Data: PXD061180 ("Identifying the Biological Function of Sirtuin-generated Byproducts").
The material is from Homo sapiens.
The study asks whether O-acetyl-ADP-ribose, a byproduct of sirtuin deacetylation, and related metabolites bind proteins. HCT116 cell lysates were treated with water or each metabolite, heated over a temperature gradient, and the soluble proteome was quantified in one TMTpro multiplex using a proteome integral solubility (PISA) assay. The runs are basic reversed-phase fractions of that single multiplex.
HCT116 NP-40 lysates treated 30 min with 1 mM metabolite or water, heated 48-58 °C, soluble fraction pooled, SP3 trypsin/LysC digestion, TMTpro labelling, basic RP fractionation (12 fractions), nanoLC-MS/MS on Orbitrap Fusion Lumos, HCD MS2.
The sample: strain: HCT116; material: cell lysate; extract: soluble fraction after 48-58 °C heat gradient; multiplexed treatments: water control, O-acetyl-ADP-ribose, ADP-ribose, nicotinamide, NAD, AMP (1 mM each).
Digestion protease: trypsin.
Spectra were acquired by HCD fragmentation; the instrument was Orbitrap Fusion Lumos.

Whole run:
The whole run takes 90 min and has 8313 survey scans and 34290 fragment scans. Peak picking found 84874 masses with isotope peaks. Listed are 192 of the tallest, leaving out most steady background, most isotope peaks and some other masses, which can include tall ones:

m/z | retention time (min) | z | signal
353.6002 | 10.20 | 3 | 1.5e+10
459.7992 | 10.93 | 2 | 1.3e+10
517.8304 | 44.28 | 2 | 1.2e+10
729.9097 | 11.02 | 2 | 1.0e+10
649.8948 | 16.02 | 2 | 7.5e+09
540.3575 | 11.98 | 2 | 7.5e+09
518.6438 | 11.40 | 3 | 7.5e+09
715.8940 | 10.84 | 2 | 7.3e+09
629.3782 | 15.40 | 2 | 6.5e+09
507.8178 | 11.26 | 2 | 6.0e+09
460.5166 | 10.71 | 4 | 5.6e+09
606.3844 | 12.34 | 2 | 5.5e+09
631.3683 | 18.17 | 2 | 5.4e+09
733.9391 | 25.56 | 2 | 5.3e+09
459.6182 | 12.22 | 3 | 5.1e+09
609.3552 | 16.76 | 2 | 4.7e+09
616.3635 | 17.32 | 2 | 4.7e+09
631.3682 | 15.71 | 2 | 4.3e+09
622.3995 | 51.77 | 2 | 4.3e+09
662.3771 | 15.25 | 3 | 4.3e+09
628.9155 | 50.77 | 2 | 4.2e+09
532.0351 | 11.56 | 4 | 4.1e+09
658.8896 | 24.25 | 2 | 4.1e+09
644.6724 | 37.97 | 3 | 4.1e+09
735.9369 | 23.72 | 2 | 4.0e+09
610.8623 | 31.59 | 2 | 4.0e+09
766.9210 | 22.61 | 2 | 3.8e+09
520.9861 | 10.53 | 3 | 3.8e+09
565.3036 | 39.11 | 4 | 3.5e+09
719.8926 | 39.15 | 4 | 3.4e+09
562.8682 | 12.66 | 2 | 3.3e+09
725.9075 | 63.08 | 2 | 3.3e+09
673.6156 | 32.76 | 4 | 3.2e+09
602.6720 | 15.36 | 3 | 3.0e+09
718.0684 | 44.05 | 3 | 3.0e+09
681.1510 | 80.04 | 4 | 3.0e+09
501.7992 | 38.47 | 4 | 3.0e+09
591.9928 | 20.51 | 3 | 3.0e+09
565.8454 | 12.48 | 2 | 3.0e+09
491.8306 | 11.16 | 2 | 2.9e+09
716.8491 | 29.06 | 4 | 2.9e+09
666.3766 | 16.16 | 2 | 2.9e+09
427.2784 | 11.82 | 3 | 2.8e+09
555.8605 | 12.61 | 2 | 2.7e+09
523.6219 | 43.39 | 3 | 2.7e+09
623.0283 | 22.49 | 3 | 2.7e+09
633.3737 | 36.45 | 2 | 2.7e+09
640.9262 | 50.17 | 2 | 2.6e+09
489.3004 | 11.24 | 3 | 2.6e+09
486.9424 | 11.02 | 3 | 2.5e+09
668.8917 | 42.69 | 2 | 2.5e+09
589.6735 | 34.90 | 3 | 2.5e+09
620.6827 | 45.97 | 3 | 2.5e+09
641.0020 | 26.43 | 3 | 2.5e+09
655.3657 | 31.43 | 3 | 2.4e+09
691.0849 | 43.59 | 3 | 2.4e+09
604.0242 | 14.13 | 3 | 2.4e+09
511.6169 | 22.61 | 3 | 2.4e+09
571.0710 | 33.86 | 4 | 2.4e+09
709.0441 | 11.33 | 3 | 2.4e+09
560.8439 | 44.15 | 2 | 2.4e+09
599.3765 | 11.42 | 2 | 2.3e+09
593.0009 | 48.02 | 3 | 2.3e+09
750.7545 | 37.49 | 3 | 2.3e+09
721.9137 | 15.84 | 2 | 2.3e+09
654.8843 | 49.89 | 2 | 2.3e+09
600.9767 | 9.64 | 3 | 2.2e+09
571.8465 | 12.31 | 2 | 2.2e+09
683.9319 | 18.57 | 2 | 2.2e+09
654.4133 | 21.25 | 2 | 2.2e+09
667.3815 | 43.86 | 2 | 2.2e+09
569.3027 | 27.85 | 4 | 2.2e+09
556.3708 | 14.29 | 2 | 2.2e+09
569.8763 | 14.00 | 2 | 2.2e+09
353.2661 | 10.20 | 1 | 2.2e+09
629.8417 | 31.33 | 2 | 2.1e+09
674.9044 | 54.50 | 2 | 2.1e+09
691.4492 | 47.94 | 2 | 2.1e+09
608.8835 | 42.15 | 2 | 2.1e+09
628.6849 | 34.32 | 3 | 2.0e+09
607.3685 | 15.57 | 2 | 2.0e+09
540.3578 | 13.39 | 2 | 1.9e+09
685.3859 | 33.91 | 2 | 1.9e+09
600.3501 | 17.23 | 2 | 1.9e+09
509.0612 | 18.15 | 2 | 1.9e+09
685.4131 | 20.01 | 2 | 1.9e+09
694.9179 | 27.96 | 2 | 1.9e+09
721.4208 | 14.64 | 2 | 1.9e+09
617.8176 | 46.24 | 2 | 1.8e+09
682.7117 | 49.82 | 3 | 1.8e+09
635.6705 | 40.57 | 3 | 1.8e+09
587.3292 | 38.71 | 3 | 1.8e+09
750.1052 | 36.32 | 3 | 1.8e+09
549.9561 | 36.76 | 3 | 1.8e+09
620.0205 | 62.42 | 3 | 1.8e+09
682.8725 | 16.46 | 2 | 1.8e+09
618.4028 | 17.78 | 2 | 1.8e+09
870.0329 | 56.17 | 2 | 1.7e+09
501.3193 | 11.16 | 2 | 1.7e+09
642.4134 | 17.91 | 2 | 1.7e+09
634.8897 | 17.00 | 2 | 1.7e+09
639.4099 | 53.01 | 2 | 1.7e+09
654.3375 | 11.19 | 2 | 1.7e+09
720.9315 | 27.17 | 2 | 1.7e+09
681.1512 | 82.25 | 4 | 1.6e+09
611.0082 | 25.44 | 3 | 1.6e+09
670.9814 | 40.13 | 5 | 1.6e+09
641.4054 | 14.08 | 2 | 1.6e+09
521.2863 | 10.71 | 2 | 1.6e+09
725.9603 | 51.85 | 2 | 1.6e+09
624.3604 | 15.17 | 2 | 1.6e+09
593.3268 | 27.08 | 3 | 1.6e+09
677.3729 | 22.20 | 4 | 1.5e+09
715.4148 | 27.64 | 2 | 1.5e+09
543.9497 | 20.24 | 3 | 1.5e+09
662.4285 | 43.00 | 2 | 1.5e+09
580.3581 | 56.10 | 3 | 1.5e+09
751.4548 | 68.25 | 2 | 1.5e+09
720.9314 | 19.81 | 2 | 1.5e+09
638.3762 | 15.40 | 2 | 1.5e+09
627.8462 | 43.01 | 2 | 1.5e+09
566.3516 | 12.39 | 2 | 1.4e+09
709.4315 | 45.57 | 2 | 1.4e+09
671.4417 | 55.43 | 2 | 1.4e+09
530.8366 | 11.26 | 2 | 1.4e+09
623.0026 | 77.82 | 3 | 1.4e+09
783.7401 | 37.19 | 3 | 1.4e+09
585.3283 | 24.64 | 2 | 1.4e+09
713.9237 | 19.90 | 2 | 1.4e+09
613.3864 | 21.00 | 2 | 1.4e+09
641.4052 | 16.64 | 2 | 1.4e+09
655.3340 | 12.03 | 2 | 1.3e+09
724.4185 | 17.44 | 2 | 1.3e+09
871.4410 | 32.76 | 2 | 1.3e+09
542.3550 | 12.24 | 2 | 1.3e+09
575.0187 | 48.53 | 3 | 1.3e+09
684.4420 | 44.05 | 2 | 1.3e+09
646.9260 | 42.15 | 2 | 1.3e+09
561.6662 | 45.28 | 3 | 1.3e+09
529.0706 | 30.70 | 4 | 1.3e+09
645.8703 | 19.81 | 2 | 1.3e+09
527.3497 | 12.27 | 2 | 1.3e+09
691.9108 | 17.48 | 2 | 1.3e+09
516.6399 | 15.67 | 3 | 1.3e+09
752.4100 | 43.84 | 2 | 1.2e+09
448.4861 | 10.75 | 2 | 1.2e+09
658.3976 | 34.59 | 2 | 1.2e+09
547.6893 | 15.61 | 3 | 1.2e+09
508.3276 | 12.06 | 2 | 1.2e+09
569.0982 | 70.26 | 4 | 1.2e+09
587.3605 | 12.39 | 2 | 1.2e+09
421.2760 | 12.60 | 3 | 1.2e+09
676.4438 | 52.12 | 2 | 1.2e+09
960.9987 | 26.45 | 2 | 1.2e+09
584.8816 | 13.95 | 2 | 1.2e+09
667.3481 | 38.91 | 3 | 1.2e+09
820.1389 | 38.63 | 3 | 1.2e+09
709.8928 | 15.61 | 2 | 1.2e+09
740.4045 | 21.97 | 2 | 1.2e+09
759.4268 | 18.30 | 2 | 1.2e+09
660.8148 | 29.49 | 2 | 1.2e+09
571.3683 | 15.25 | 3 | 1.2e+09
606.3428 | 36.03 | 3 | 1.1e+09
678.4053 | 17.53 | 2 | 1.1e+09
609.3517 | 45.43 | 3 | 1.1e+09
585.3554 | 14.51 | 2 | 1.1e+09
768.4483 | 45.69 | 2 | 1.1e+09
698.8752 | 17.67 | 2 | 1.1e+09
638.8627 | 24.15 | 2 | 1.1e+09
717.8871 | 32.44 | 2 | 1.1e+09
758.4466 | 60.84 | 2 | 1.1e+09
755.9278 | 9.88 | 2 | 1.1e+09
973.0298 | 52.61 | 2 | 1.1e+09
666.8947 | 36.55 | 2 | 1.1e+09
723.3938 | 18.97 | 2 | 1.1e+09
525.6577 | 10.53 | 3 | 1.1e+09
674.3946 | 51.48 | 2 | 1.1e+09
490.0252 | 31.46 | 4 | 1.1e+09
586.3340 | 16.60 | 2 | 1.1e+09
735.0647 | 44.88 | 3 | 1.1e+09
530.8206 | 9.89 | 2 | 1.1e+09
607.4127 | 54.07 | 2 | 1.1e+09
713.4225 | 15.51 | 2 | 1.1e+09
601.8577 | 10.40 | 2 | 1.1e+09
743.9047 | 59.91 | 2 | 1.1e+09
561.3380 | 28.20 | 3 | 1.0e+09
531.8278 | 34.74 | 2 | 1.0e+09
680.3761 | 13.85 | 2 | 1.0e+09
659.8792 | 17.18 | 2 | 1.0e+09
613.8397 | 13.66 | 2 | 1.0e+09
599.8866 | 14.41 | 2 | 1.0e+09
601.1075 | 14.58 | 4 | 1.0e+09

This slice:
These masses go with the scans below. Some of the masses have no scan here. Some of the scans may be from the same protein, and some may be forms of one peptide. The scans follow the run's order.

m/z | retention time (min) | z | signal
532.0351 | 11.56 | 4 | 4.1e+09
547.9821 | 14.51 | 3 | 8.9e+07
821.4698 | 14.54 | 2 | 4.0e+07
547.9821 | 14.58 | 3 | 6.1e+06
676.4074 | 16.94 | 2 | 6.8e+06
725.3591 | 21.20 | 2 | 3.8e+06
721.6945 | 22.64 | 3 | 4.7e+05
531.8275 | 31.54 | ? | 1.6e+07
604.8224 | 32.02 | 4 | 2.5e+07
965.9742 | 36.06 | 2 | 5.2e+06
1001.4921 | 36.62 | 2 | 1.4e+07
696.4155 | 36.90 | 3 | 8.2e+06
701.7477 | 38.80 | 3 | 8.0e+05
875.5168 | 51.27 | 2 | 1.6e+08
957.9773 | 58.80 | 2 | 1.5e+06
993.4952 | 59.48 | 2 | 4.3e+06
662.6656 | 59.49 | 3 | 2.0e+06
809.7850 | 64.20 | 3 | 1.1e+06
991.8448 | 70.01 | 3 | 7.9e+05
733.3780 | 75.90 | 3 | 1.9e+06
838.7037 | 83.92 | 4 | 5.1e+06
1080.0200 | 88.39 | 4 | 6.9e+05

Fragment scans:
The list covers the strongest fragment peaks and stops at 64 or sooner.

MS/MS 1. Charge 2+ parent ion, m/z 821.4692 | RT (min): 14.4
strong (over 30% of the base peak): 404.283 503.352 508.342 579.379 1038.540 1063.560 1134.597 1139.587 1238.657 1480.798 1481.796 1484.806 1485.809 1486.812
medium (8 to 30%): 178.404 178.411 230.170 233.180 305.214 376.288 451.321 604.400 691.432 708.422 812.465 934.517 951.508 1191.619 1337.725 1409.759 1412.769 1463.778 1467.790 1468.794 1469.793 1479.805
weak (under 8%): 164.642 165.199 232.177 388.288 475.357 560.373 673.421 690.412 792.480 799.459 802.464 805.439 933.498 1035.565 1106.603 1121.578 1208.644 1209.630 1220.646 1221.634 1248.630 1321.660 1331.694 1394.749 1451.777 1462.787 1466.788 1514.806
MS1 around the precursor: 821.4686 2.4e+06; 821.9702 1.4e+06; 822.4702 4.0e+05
Candidate: [TMTpro]-VVTSENEAGK[TMTpro]
ID confidence: 99%
Protein: Nuclear autoantigenic sperm protein (NASP, P49321)
Assignments: 305.21 intact tag | 376.29 a1 | 404.28 b1 | 451.32 y1 | 475.36 a2 | 503.35 b2 | 508.34 y2 | 579.38 y3 | 604.40 b3 | 673.42 b4-H2O | 690.41 y4-H2O | 691.43 b4 | 708.42 y4 | 802.46 b5-H2O | 805.44 y5-NH3 | 812.47 prec-H2O++ | 933.50 y6-H2O | 934.52 b6 | 951.51 y6 | 1035.57 a7 | 1038.54 y7 | 1063.56 b7 | 1106.60 a8 | 1121.58 y8-H2O | 1134.60 b8 | 1139.59 y8 | 1191.62 b9 | 1220.65 y9-H2O | 1221.63 y9-NH3 | 1238.66 y9

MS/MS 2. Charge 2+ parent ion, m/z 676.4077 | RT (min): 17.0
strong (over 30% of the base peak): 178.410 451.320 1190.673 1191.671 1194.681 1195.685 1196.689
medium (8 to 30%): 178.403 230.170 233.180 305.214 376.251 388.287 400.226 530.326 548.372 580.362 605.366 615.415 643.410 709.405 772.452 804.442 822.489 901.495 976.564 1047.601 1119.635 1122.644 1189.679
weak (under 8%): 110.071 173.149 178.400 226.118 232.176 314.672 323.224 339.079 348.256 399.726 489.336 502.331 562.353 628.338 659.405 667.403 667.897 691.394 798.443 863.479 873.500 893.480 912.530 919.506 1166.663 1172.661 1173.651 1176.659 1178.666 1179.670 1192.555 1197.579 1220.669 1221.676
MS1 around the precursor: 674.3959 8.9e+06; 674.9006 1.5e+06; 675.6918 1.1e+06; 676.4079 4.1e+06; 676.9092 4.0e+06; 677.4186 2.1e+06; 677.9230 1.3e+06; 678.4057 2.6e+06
Candidate: [TMTpro]-APGIEEK[TMTpro]
ID confidence: 95%
Protein: Serine/threonine-protein kinase LMTK3 (LMTK3, Q96Q04)
Assignments: 305.21 intact tag | 348.26 a1 | 376.25 b1 | 451.32 y1 | 502.33 a3 | 530.33 b3 | 562.35 y2-H2O | 580.36 y2 | 615.42 a4 | 643.41 b4 | 667.40 prec-H2O++ | 667.90 prec-NH3++ | 691.39 y3-H2O | 709.41 y3 | 772.45 b5 | 822.49 y4 | 873.50 a6 | 901.50 b6 | 976.56 y6

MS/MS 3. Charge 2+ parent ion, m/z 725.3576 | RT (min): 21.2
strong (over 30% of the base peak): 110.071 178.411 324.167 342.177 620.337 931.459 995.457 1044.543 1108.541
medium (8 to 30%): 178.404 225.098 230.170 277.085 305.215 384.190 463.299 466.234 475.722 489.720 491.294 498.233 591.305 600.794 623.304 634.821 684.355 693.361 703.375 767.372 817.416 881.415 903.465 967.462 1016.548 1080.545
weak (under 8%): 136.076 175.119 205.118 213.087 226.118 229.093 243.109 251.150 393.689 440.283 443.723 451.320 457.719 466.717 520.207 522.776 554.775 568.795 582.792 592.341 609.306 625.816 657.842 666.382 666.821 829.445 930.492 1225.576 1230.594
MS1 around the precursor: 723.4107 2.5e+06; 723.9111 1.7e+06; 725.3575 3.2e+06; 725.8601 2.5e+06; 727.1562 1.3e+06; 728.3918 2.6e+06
Candidate: [TMTpro]-WEM[Oxidation]NNIHSV
ID confidence: 99%
Protein: N-acetylgalactosaminyltransferase 7 (GALNT7, Q86SF2)
Assignments: 110.07 Imm-H | 205.12 y2 | 225.10 int. HS | 229.09 int. NN | 251.15 int. IH | 277.09 int. EM[Oxidation] | 305.22 intact tag | 324.17 y3-H2O | 342.18 y3 | 463.30 a1 | 491.29 b1 | 592.34 a2 | 620.34 b2 | 623.30 b7++ | 666.82 b8++ | 693.36 prec-CH4SO++ | 703.38 b3-CH4SO | 767.37 b3 | 817.42 b4-CH4SO | 881.42 b4 | 931.46 b5-CH4SO | 967.46 a5 | 995.46 b5 | 1044.54 b6-CH4SO | 1080.55 a6 | 1108.54 b6

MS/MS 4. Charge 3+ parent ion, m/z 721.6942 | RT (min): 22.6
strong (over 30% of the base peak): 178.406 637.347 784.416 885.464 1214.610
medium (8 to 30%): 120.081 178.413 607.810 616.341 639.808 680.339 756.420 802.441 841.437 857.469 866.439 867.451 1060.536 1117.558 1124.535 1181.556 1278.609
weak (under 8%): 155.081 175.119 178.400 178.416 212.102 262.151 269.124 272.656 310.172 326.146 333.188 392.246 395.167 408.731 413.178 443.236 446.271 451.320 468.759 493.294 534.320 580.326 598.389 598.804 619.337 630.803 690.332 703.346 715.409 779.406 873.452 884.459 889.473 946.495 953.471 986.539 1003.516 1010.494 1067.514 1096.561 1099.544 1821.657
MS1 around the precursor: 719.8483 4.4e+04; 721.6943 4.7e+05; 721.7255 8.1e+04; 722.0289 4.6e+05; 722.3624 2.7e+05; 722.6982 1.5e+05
Candidate: [TMTpro]-STSGFTPGGGGSSVSM[Oxidation]IASR
ID confidence: 99%
Protein: Nuclear autoantigenic sperm protein (NASP, P49321)
Assignments: 120.08 Imm-F | 155.08 int. PG | 175.12 y1 | 212.10 int. PGG | 262.15 y2 | 269.12 int. PGGG | 326.15 int. PGGGG | 333.19 y3 | 392.25 b1 | 413.18 int. PGGGGS | 446.27 y4 | 493.29 b2 | 580.33 b3 | 607.81 y14-CH4SO++ | 616.34 y6-CH4SO | 619.34 b4-H2O | 630.80 y14-H2O++ | 637.35 b4 | 639.81 y14++ | 680.34 y6 | 690.33 y15++ | 715.41 y7-CH4SO | 756.42 a5 | 779.41 y7 | 784.42 b5 | 802.44 y8-CH4SO | 857.47 a6 | 866.44 y8 | 867.45 b6-H2O | 885.46 b6 | 889.47 y9-CH4SO | 946.50 y10-CH4SO | 953.47 y9 | 1003.52 y11-CH4SO | 1010.49 y10 | 1060.54 y12-CH4SO | 1067.51 y11 | 1096.56 b9 | 1117.56 y13-CH4SO | 1124.54 y12 | 1181.56 y13 | 1214.61 y14-CH4SO | 1278.61 y14

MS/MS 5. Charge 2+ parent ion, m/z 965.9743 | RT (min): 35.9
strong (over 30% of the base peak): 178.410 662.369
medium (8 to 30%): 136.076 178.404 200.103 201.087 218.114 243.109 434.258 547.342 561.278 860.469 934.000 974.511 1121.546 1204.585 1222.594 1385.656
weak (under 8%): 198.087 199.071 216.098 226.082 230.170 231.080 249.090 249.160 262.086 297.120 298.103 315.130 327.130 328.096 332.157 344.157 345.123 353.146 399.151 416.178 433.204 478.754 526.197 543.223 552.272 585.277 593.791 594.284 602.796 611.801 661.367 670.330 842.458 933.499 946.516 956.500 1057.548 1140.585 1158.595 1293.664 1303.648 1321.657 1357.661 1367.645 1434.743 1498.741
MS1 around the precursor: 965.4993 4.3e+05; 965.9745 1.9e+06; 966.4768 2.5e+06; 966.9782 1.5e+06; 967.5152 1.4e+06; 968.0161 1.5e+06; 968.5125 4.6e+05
Candidate: [TMTpro]-ELDPTNM[Oxidation]TYITNQA
ID confidence: 99%
Protein: Stress-induced-phosphoprotein 1 (STIP1, P31948)
Assignments: 136.08 Imm-Y | 198.09 int. TN-H2O | 200.10 y2-H2O | 201.09 y2-NH3 | 216.10 int. TN | 218.11 y2 | 231.08 int. M[Oxidation]T-H2O | 243.11 int. NQ | 249.09 int. M[Oxidation]T | 262.09 int. NM[Oxidation] | 315.13 y3-NH3 | 332.16 y3 | 344.16 int. TNQ | 416.18 y4-NH3 | 433.20 y4 | 434.26 b1 | 526.20 int. NM[Oxidation]TY | 547.34 b2 | 662.37 b3 | 842.46 b5-H2O | 860.47 b5 | 946.52 a6 | 956.50 b6-H2O | 974.51 b6 | 1057.55 b7-CH4SO | 1121.55 b7 | 1158.60 b8-CH4SO | 1204.59 b8-H2O | 1222.59 b8 | 1321.66 b9-CH4SO | 1357.66 a9 | 1367.65 b9-H2O | 1385.66 b9 | 1434.74 b10-CH4SO | 1498.74 b10

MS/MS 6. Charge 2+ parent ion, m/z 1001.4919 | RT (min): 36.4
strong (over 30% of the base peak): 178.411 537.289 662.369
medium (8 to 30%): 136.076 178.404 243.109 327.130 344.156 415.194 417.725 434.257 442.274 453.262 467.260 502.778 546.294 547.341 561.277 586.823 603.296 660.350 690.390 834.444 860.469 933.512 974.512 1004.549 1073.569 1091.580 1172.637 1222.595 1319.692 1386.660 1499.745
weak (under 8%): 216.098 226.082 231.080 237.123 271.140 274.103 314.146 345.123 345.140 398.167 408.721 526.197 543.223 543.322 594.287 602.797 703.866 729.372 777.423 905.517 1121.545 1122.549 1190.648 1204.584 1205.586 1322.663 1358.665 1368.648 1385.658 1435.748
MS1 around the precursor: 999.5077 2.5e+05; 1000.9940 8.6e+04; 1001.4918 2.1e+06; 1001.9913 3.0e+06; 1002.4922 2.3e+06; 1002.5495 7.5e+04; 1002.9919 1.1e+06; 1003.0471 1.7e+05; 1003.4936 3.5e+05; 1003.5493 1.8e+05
Relative to scan 5, this peptide measures about 71.04 Da heavier. The peaks in common include scan 5's b1, b2, b3, b5, b6, b7, b8 and b9.
Candidate: [TMTpro]-ELDPTNM[Oxidation]TYITNQAA
ID confidence: 99%
Protein: Stress-induced-phosphoprotein 1 (STIP1, P31948)
Assignments: 136.08 Imm-Y | 271.14 y3-H2O | 314.15 int. NQA | 344.16 int. TNQ | 415.19 int. TNQA | 434.26 b1 | 526.20 int. NM[Oxidation]TY | 547.34 b2 | 662.37 b3 | 860.47 b5 | 974.51 b6 | 1121.55 b7 | 1122.55 b7 isotope | 1204.58 b8-H2O | 1205.59 b8-H2O isotope | 1222.60 b8 | 1385.66 b9 | 1386.66 b9 isotope

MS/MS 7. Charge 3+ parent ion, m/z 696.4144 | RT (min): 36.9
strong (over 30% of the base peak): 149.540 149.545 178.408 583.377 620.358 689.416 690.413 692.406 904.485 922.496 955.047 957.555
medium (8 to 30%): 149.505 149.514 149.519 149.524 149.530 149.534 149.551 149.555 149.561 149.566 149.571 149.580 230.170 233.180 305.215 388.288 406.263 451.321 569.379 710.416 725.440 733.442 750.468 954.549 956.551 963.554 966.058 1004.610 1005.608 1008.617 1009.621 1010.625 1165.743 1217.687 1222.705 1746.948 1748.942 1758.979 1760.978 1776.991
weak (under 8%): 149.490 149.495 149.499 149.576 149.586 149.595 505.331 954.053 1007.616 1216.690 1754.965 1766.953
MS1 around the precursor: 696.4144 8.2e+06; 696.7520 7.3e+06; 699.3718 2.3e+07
Candidate: [TMTpro]-TVDLK[TMTpro]PDW[Oxidation]GK[TMTpro]
ID confidence: 75%
Protein: Stress-induced-phosphoprotein 1 (STIP1, P31948), if the peptide is right
Assignments: 305.22 intact tag | 406.26 b1 | 451.32 y1 | 505.33 b2 | 583.38 b5++ | 620.36 b3 | 689.42 b7++ | 690.41 prec-H2O+++ | 692.41 y3-H2O | 710.42 y3 | 725.44 y7-H2O++ | 733.44 b4 | 904.49 y5-H2O | 922.50 y5 | 1165.74 b5

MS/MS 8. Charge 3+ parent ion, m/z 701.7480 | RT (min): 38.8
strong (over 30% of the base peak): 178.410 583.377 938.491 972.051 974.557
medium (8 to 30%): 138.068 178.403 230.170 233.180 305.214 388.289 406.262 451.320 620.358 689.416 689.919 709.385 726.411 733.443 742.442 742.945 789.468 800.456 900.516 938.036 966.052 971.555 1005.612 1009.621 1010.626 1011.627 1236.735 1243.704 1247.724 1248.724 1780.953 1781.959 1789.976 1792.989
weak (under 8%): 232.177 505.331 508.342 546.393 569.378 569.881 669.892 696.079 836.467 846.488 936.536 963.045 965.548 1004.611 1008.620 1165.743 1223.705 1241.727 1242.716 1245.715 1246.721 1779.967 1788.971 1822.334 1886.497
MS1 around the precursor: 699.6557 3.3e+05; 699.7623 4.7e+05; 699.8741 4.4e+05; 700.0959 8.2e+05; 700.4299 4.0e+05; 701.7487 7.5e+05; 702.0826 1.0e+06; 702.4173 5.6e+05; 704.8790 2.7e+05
Candidate: [TMTpro]-TVDLK[TMTpro]PDW[Dioxidation]GK[TMTpro]
ID confidence: 90%
Protein: Stress-induced-phosphoprotein 1 (STIP1, P31948)
Assignments: 305.21 intact tag | 406.26 b1 | 451.32 y1 | 505.33 b2 | 508.34 y2 | 583.38 b5++ | 620.36 b3 | 689.42 b7++ | 689.92 b7++ isotope | 696.08 prec-NH3+++ | 709.39 y3-NH3 | 726.41 y3 | 733.44 b4 | 742.44 y7++ | 938.49 y5 | 1165.74 b5

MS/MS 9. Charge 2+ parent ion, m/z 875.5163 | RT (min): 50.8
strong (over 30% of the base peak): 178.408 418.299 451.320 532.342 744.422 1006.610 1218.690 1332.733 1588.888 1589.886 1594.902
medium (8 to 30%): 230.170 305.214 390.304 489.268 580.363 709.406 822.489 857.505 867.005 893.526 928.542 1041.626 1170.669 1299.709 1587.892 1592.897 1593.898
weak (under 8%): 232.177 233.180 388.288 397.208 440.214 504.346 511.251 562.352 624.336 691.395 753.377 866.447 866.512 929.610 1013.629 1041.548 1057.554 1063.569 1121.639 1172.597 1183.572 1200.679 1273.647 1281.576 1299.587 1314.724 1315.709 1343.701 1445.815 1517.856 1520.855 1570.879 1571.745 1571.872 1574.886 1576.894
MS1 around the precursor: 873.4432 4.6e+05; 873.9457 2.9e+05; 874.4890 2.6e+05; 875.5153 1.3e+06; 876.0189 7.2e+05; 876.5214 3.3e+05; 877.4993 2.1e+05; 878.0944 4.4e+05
Candidate: [TMTpro]-INPDLALEEK[TMTpro]
ID confidence: 99%
Protein: Stress-induced-phosphoprotein 1 (STIP1, P31948)
Assignments: 305.21 intact tag | 390.30 a1 | 397.21 int. PDLA | 418.30 b1 | 440.21 int. NPDL | 451.32 y1 | 504.35 a2 | 532.34 b2 | 562.35 y2-H2O | 580.36 y2 | 691.40 y3-H2O | 709.41 y3 | 744.42 b4 | 822.49 y4 | 857.51 b5 | 866.51 prec-H2O++ | 867.01 prec-NH3++ | 893.53 y5 | 928.54 b6 | 1006.61 y6 | 1013.63 a7 | 1041.63 b7 | 1121.64 y7 | 1170.67 b8 | 1200.68 y8-H2O | 1218.69 y8 | 1299.71 b9 | 1314.72 y9-H2O | 1315.71 y9-NH3 | 1332.73 y9

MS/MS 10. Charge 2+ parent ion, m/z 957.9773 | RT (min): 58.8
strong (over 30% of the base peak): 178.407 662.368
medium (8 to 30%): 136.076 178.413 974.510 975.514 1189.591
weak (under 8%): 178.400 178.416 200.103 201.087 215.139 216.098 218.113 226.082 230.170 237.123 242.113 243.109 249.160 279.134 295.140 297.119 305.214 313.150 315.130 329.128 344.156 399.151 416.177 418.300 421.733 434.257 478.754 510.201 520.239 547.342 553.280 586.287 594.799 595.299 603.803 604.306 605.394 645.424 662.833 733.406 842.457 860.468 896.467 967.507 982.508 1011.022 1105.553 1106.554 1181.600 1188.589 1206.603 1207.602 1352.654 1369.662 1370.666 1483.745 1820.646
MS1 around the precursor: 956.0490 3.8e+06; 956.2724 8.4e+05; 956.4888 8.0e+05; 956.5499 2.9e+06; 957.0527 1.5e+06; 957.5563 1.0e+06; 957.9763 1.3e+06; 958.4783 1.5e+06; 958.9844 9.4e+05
Relative to scan 5, this peptide measures about 15.99 Da lighter. Shared peaks include scan 5's b1, b2, b3, b5, b6 and y2. Moved by the same mass: scan 5's b7 to 1105.55, b8 to 1206.60, b9 to 1369.66.
Candidate: [TMTpro]-ELDPTNMTYITNQA
ID confidence: 99%
Protein: Stress-induced-phosphoprotein 1 (STIP1, P31948)
Assignments: 136.08 Imm-Y | 200.10 y2-H2O | 201.09 y2-NH3 | 218.11 y2 | 295.14 int. PTN-H2O | 305.21 intact tag | 313.15 int. PTN | 315.13 y3-NH3 | 344.16 int. TNQ | 416.18 y4-NH3 | 434.26 b1 | 510.20 int. NMTY | 547.34 b2 | 662.37 b3 | 842.46 b5-H2O | 860.47 b5 | 974.51 b6 | 975.51 b6 isotope | 1105.55 b7 | 1106.55 b7 isotope | 1188.59 b8-H2O | 1189.59 b8-H2O isotope | 1206.60 b8 | 1207.60 b8 isotope | 1369.66 b9

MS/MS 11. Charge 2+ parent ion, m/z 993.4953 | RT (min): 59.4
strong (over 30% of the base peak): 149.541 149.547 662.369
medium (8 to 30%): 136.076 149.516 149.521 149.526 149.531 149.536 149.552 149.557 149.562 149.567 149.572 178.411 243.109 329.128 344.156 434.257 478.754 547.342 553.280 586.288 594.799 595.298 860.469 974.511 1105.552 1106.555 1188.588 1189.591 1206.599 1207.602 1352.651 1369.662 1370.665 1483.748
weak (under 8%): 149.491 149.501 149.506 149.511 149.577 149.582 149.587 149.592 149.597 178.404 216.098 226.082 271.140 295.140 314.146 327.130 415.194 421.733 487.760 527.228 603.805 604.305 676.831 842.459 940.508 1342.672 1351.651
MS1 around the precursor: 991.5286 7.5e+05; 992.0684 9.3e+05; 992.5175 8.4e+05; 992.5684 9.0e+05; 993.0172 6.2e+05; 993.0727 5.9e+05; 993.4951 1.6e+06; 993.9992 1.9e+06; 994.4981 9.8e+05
Relative to scan 6, this peptide measures about 15.99 Da lighter. Recurring here: that scan's b1, b2, b3, b5 and b6. Shifted by that mass: scan 6's b7 to 1105.55, b8 to 1206.60, b9 to 1369.66.
Candidate: [TMTpro]-ELDPTNMTYITNQAA
ID confidence: 99%
Protein: Stress-induced-phosphoprotein 1 (STIP1, P31948)
Assignments: 136.08 Imm-Y | 271.14 y3-H2O | 314.15 int. NQA | 344.16 int. TNQ | 415.19 int. TNQA | 434.26 b1 | 547.34 b2 | 662.37 b3 | 842.46 b5-H2O | 860.47 b5 | 974.51 b6 | 1105.55 b7 | 1106.56 b7 isotope | 1188.59 b8-H2O | 1189.59 b8-H2O isotope | 1206.60 b8 | 1207.60 b8 isotope | 1351.65 b9-H2O | 1369.66 b9 | 1370.67 b9 isotope

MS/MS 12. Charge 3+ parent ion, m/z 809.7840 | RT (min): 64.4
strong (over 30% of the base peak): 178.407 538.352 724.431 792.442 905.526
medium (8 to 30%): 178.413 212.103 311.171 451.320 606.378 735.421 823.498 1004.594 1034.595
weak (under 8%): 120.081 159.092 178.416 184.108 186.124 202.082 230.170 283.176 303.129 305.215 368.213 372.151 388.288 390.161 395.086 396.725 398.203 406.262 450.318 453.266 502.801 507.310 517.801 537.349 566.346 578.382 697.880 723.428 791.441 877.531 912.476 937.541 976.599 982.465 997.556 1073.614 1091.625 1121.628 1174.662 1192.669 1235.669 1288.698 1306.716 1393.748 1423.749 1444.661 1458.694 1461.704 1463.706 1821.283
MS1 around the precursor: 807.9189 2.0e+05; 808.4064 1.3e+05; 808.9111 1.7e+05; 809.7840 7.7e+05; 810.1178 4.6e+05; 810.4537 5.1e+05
Candidate: [TMTpro]-TTVEGLVSTNSPNVWSK[TMTpro]
ID confidence: 99%
Protein: Run domain Beclin-1-interacting and cysteine-rich domain-containing protein (RUBCN, Q92622)
Assignments: 159.09 Imm-W | 184.11 int. PN-CO | 202.08 int. NS | 212.10 int. PN | 303.13 int. STN | 305.22 intact tag | 311.17 int. PNV | 390.16 int. STNS | 398.20 int. SPNV | 406.26 b1 | 451.32 y1 | 507.31 b2 | 517.80 y6++ | 538.35 y2 | 578.38 a3 | 606.38 b3 | 724.43 y3 | 735.42 b4 | 792.44 b5 | 823.50 y4 | 877.53 a6 | 905.53 b6 | 937.54 y5 | 976.60 a7 | 1004.59 b7 | 1034.60 y6 | 1073.61 b8-H2O | 1091.63 b8 | 1121.63 y7 | 1174.66 b9-H2O | 1192.67 b9 | 1235.67 y8 | 1288.70 b10-H2O | 1306.72 b10 | 1393.75 b11 | 1423.75 y10

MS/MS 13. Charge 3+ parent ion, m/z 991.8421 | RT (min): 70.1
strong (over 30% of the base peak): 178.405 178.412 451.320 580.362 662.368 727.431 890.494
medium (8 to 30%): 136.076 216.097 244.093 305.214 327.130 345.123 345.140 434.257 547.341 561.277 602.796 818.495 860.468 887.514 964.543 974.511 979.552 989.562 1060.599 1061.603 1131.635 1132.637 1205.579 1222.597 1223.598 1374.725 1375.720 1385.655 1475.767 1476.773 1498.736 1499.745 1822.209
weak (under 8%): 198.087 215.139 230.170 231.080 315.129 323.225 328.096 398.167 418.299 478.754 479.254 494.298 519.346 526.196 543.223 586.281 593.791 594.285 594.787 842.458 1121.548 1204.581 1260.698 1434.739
Compared with scan 6, this peptide measures about 971.54 Da heavier. The peaks in common include scan 6's b1, b2, b3, b5, b6, b7, b8 and b9.
Candidate: [TMTpro]-ELDPTNM[Oxidation]TYITN[Deamidated]QAAVYFEK[TMTpro]
ID confidence: 60%
Alternative assignments: [TMTpro]-ELDPTNM[Oxidation]TYITNQ[Deamidated]AAVYFEK[TMTpro], probability 35%
Localization is not certain.
Protein: Stress-induced-phosphoprotein 1 (STIP1, P31948)
Assignments for the leading candidate: 136.08 Imm-Y | 198.09 int. TN-H2O | 215.14 int. IT | 216.10 int. TN | 244.09 int. N[Deamidated]Q | 305.21 intact tag | 315.13 int. N[Deamidated]QA | 327.13 int. TN[Deamidated]Q-H2O | 345.14 int. TN[Deamidated]Q | 434.26 b1 | 451.32 y1 | 519.35 a2 | 526.20 int. NM[Oxidation]TY | 547.34 b2 | 580.36 y2 | 662.37 b3 | 727.43 y3 | 842.46 b5-H2O | 860.47 b5 | 890.49 y4 | 974.51 b6 | 989.56 y5 | 1060.60 y6 | 1061.60 y6 isotope | 1121.55 b7 | 1131.64 y7 | 1132.64 y7 isotope | 1204.58 b8-H2O | 1205.58 b8-H2O isotope | 1222.60 b8 | 1223.60 b8 isotope | 1374.73 y9 | 1375.72 y9 isotope | 1385.66 b9 | 1434.74 b10-CH4SO | 1475.77 y10 | 1498.74 b10 | 1499.75 b10 isotope

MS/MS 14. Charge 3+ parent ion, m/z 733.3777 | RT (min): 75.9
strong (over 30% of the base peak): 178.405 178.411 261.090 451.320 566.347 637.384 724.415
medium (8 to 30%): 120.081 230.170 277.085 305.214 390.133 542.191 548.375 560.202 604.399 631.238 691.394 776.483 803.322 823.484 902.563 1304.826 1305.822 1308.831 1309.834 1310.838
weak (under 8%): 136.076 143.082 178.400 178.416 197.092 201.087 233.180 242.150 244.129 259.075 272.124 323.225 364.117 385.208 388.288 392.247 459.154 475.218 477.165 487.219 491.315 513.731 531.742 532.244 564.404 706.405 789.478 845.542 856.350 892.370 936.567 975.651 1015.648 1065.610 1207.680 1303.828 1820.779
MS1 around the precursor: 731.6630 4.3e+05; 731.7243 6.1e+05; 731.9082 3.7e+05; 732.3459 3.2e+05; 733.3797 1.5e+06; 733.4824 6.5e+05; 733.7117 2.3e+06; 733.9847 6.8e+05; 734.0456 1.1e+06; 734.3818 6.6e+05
Candidate: [Acetyl]-AM[Oxidation]ESTATAAVAAELVSADK[TMTpro]
ID confidence: 99%
Protein: Nuclear autoantigenic sperm protein (NASP, P49321)
Assignments: 143.08 int. AA | 197.09 b2-CH4SO | 201.09 int. AE | 242.15 int. AAV | 244.13 int. ATA | 259.08 int. M[Oxidation]E-H2O | 261.09 b2 | 272.12 int. AAE | 277.09 int. M[Oxidation]E | 305.21 intact tag | 364.12 int. M[Oxidation]ES | 385.21 int. AAEL | 390.13 b3 | 451.32 y1 | 459.15 b4-H2O | 477.17 b4 | 560.20 b5-H2O | 566.35 y2 | 631.24 b6-H2O | 637.38 y3 | 706.41 y4-H2O | 724.42 y4 | 803.32 b8-H2O | 823.48 y5 | 892.37 b9 | 936.57 y6 | 1065.61 y7 | 1207.68 y9

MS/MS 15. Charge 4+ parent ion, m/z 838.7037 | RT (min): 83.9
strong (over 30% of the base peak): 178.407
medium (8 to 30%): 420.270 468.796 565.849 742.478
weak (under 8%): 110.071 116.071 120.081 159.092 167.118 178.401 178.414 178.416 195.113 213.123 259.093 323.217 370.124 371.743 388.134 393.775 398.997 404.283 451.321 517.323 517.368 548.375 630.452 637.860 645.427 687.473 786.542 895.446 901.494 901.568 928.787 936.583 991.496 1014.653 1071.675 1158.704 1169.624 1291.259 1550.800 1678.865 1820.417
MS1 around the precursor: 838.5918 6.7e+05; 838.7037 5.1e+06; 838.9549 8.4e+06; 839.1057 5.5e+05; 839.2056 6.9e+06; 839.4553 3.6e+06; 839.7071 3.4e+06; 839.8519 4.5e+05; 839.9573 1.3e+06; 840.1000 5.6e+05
Candidate: [TMTpro]-VLLGVDLGSM[Oxidation]DEEEEIATPPPPPPPK[TMTpro]
ID confidence: 99%
Protein: Stress-induced-phosphoprotein 1 (STIP1, P31948)
Assignments: 167.12 int. PP-CO | 195.11 int. PP | 259.09 int. EE | 323.22 y3++ | 370.12 int. EEE-H2O | 371.74 y4++ | 388.13 int. EEE | 404.28 b1 | 420.27 y5++ | 451.32 y1 | 468.80 y6++ | 517.32 y7++ | 517.37 b2 | 548.38 y2 | 565.85 y8++ | 630.45 b3 | 645.43 y3 | 687.47 b4 | 742.48 y4 | 786.54 b5 | 901.57 b6 | 936.58 y6 | 1014.65 b7 | 1071.68 b8 | 1158.70 b9 | 1678.87 b13

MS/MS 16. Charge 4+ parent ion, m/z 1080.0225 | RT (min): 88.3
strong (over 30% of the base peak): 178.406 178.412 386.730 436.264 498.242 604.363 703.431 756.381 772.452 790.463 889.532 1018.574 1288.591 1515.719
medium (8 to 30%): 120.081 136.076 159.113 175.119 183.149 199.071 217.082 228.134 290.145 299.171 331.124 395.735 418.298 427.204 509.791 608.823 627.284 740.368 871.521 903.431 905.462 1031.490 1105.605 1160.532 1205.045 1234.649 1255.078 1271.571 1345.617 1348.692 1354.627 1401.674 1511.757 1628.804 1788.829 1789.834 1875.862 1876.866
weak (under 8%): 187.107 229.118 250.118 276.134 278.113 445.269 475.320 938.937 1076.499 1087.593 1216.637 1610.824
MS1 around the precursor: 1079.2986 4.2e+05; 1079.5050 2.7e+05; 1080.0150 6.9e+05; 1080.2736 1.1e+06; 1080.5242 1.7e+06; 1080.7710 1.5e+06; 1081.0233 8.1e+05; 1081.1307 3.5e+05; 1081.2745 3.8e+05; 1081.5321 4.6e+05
Candidate: [TMTpro]-LGEVSVESENYVQAVEEFQSC[Carbamidomethyl]LNLQEQYLEAHDR
ID confidence: 99%
Protein: Nuclear autoantigenic sperm protein (NASP, P49321)
Assignments: 120.08 Imm-F | 136.08 Imm-Y | 159.11 int. VS-CO | 175.12 y1 | 187.11 int. VS | 199.07 int. ES-H2O | 217.08 int. ES | 228.13 int. VQ | 229.12 int. EV | 250.12 int. NY-CO | 276.13 int. FQ | 278.11 int. NY | 290.15 y2 | 299.17 int. VQA | 331.12 int. SEN | 418.30 b1 | 427.20 y3 | 475.32 b2 | 498.24 y4 | 604.36 b3 | 627.28 y5 | 703.43 b4 | 740.37 y6 | 772.45 b5-H2O | 790.46 b5 | 871.52 b6-H2O | 889.53 b6 | 903.43 y7 | 1018.57 b7 | 1031.49 y8 | 1087.59 b8-H2O | 1105.61 b8 | 1160.53 y9 | 1205.05 y19++ | 1216.64 b9-H2O | 1234.65 b9 | 1271.57 y10-NH3 | 1288.59 y10 | 1345.62 y22-NH3++ | 1348.69 b10 | 1401.67 y11 | 1511.76 b11 | 1515.72 y12 | 1610.82 b12 | 1628.80 y13 | 1788.83 y14 | 1789.83 y14 isotope | 1875.86 y15 | 1876.87 y15 isotope

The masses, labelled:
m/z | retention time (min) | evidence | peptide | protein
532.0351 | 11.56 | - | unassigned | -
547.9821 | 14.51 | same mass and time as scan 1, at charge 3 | [TMTpro]-VVTSENEAGK[TMTpro] | NASP
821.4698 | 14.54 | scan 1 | [TMTpro]-VVTSENEAGK[TMTpro] | NASP
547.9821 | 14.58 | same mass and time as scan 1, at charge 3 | [TMTpro]-VVTSENEAGK[TMTpro] | NASP
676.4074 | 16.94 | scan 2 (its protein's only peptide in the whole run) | [TMTpro]-APGIEEK[TMTpro] | LMTK3 (rests on one peptide)
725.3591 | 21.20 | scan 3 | [TMTpro]-WEM[Oxidation]NNIHSV | GALNT7
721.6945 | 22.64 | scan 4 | [TMTpro]-STSGFTPGGGGSSVSM[Oxidation]IASR | NASP
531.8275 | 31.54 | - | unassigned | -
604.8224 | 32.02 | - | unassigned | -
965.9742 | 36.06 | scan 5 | [TMTpro]-ELDPTNM[Oxidation]TYITNQA | STIP1
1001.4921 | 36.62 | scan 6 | [TMTpro]-ELDPTNM[Oxidation]TYITNQAA | STIP1
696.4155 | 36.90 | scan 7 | [TMTpro]-TVDLK[TMTpro]PDW[Oxidation]GK[TMTpro] (uncertain) | STIP1, if the peptide is right
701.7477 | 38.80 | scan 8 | [TMTpro]-TVDLK[TMTpro]PDW[Dioxidation]GK[TMTpro] | STIP1
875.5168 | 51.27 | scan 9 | [TMTpro]-INPDLALEEK[TMTpro] | STIP1
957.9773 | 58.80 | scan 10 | [TMTpro]-ELDPTNMTYITNQA | STIP1
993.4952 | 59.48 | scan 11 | [TMTpro]-ELDPTNMTYITNQAA | STIP1
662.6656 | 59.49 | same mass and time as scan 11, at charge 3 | [TMTpro]-ELDPTNMTYITNQAA | STIP1
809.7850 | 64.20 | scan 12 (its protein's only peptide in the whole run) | [TMTpro]-TTVEGLVSTNSPNVWSK[TMTpro] | RUBCN (rests on one peptide)
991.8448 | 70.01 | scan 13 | [TMTpro]-ELDPTNM[Oxidation]TYITN[Deamidated]QAAVYFEK[TMTpro] (site uncertain) | STIP1
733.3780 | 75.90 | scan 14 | [Acetyl]-AM[Oxidation]ESTATAAVAAELVSADK[TMTpro] | NASP
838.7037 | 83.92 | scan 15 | [TMTpro]-VLLGVDLGSM[Oxidation]DEEEEIATPPPPPPPK[TMTpro] | STIP1
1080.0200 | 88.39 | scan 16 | [TMTpro]-LGEVSVESENYVQAVEEFQSC[Carbamidomethyl]LNLQEQYLEAHDR | NASP

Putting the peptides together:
- Scans 1, 4, 14 and 16: 4 peptides of Nuclear autoantigenic sperm protein (NASP, P49321). These scans cover residues 2-20, 318-327, 548-581 and 678-697 of its 788 residues.
- Scans 5, 6, 8, 9, 10, 11, 13 and 15: 6 peptides of Stress-induced-phosphoprotein 1 (STIP1, P31948). These scans cover residues 64-73, 181-206, 253-272 and 355-364 of its 543 residues. Scan 7 may belong here too.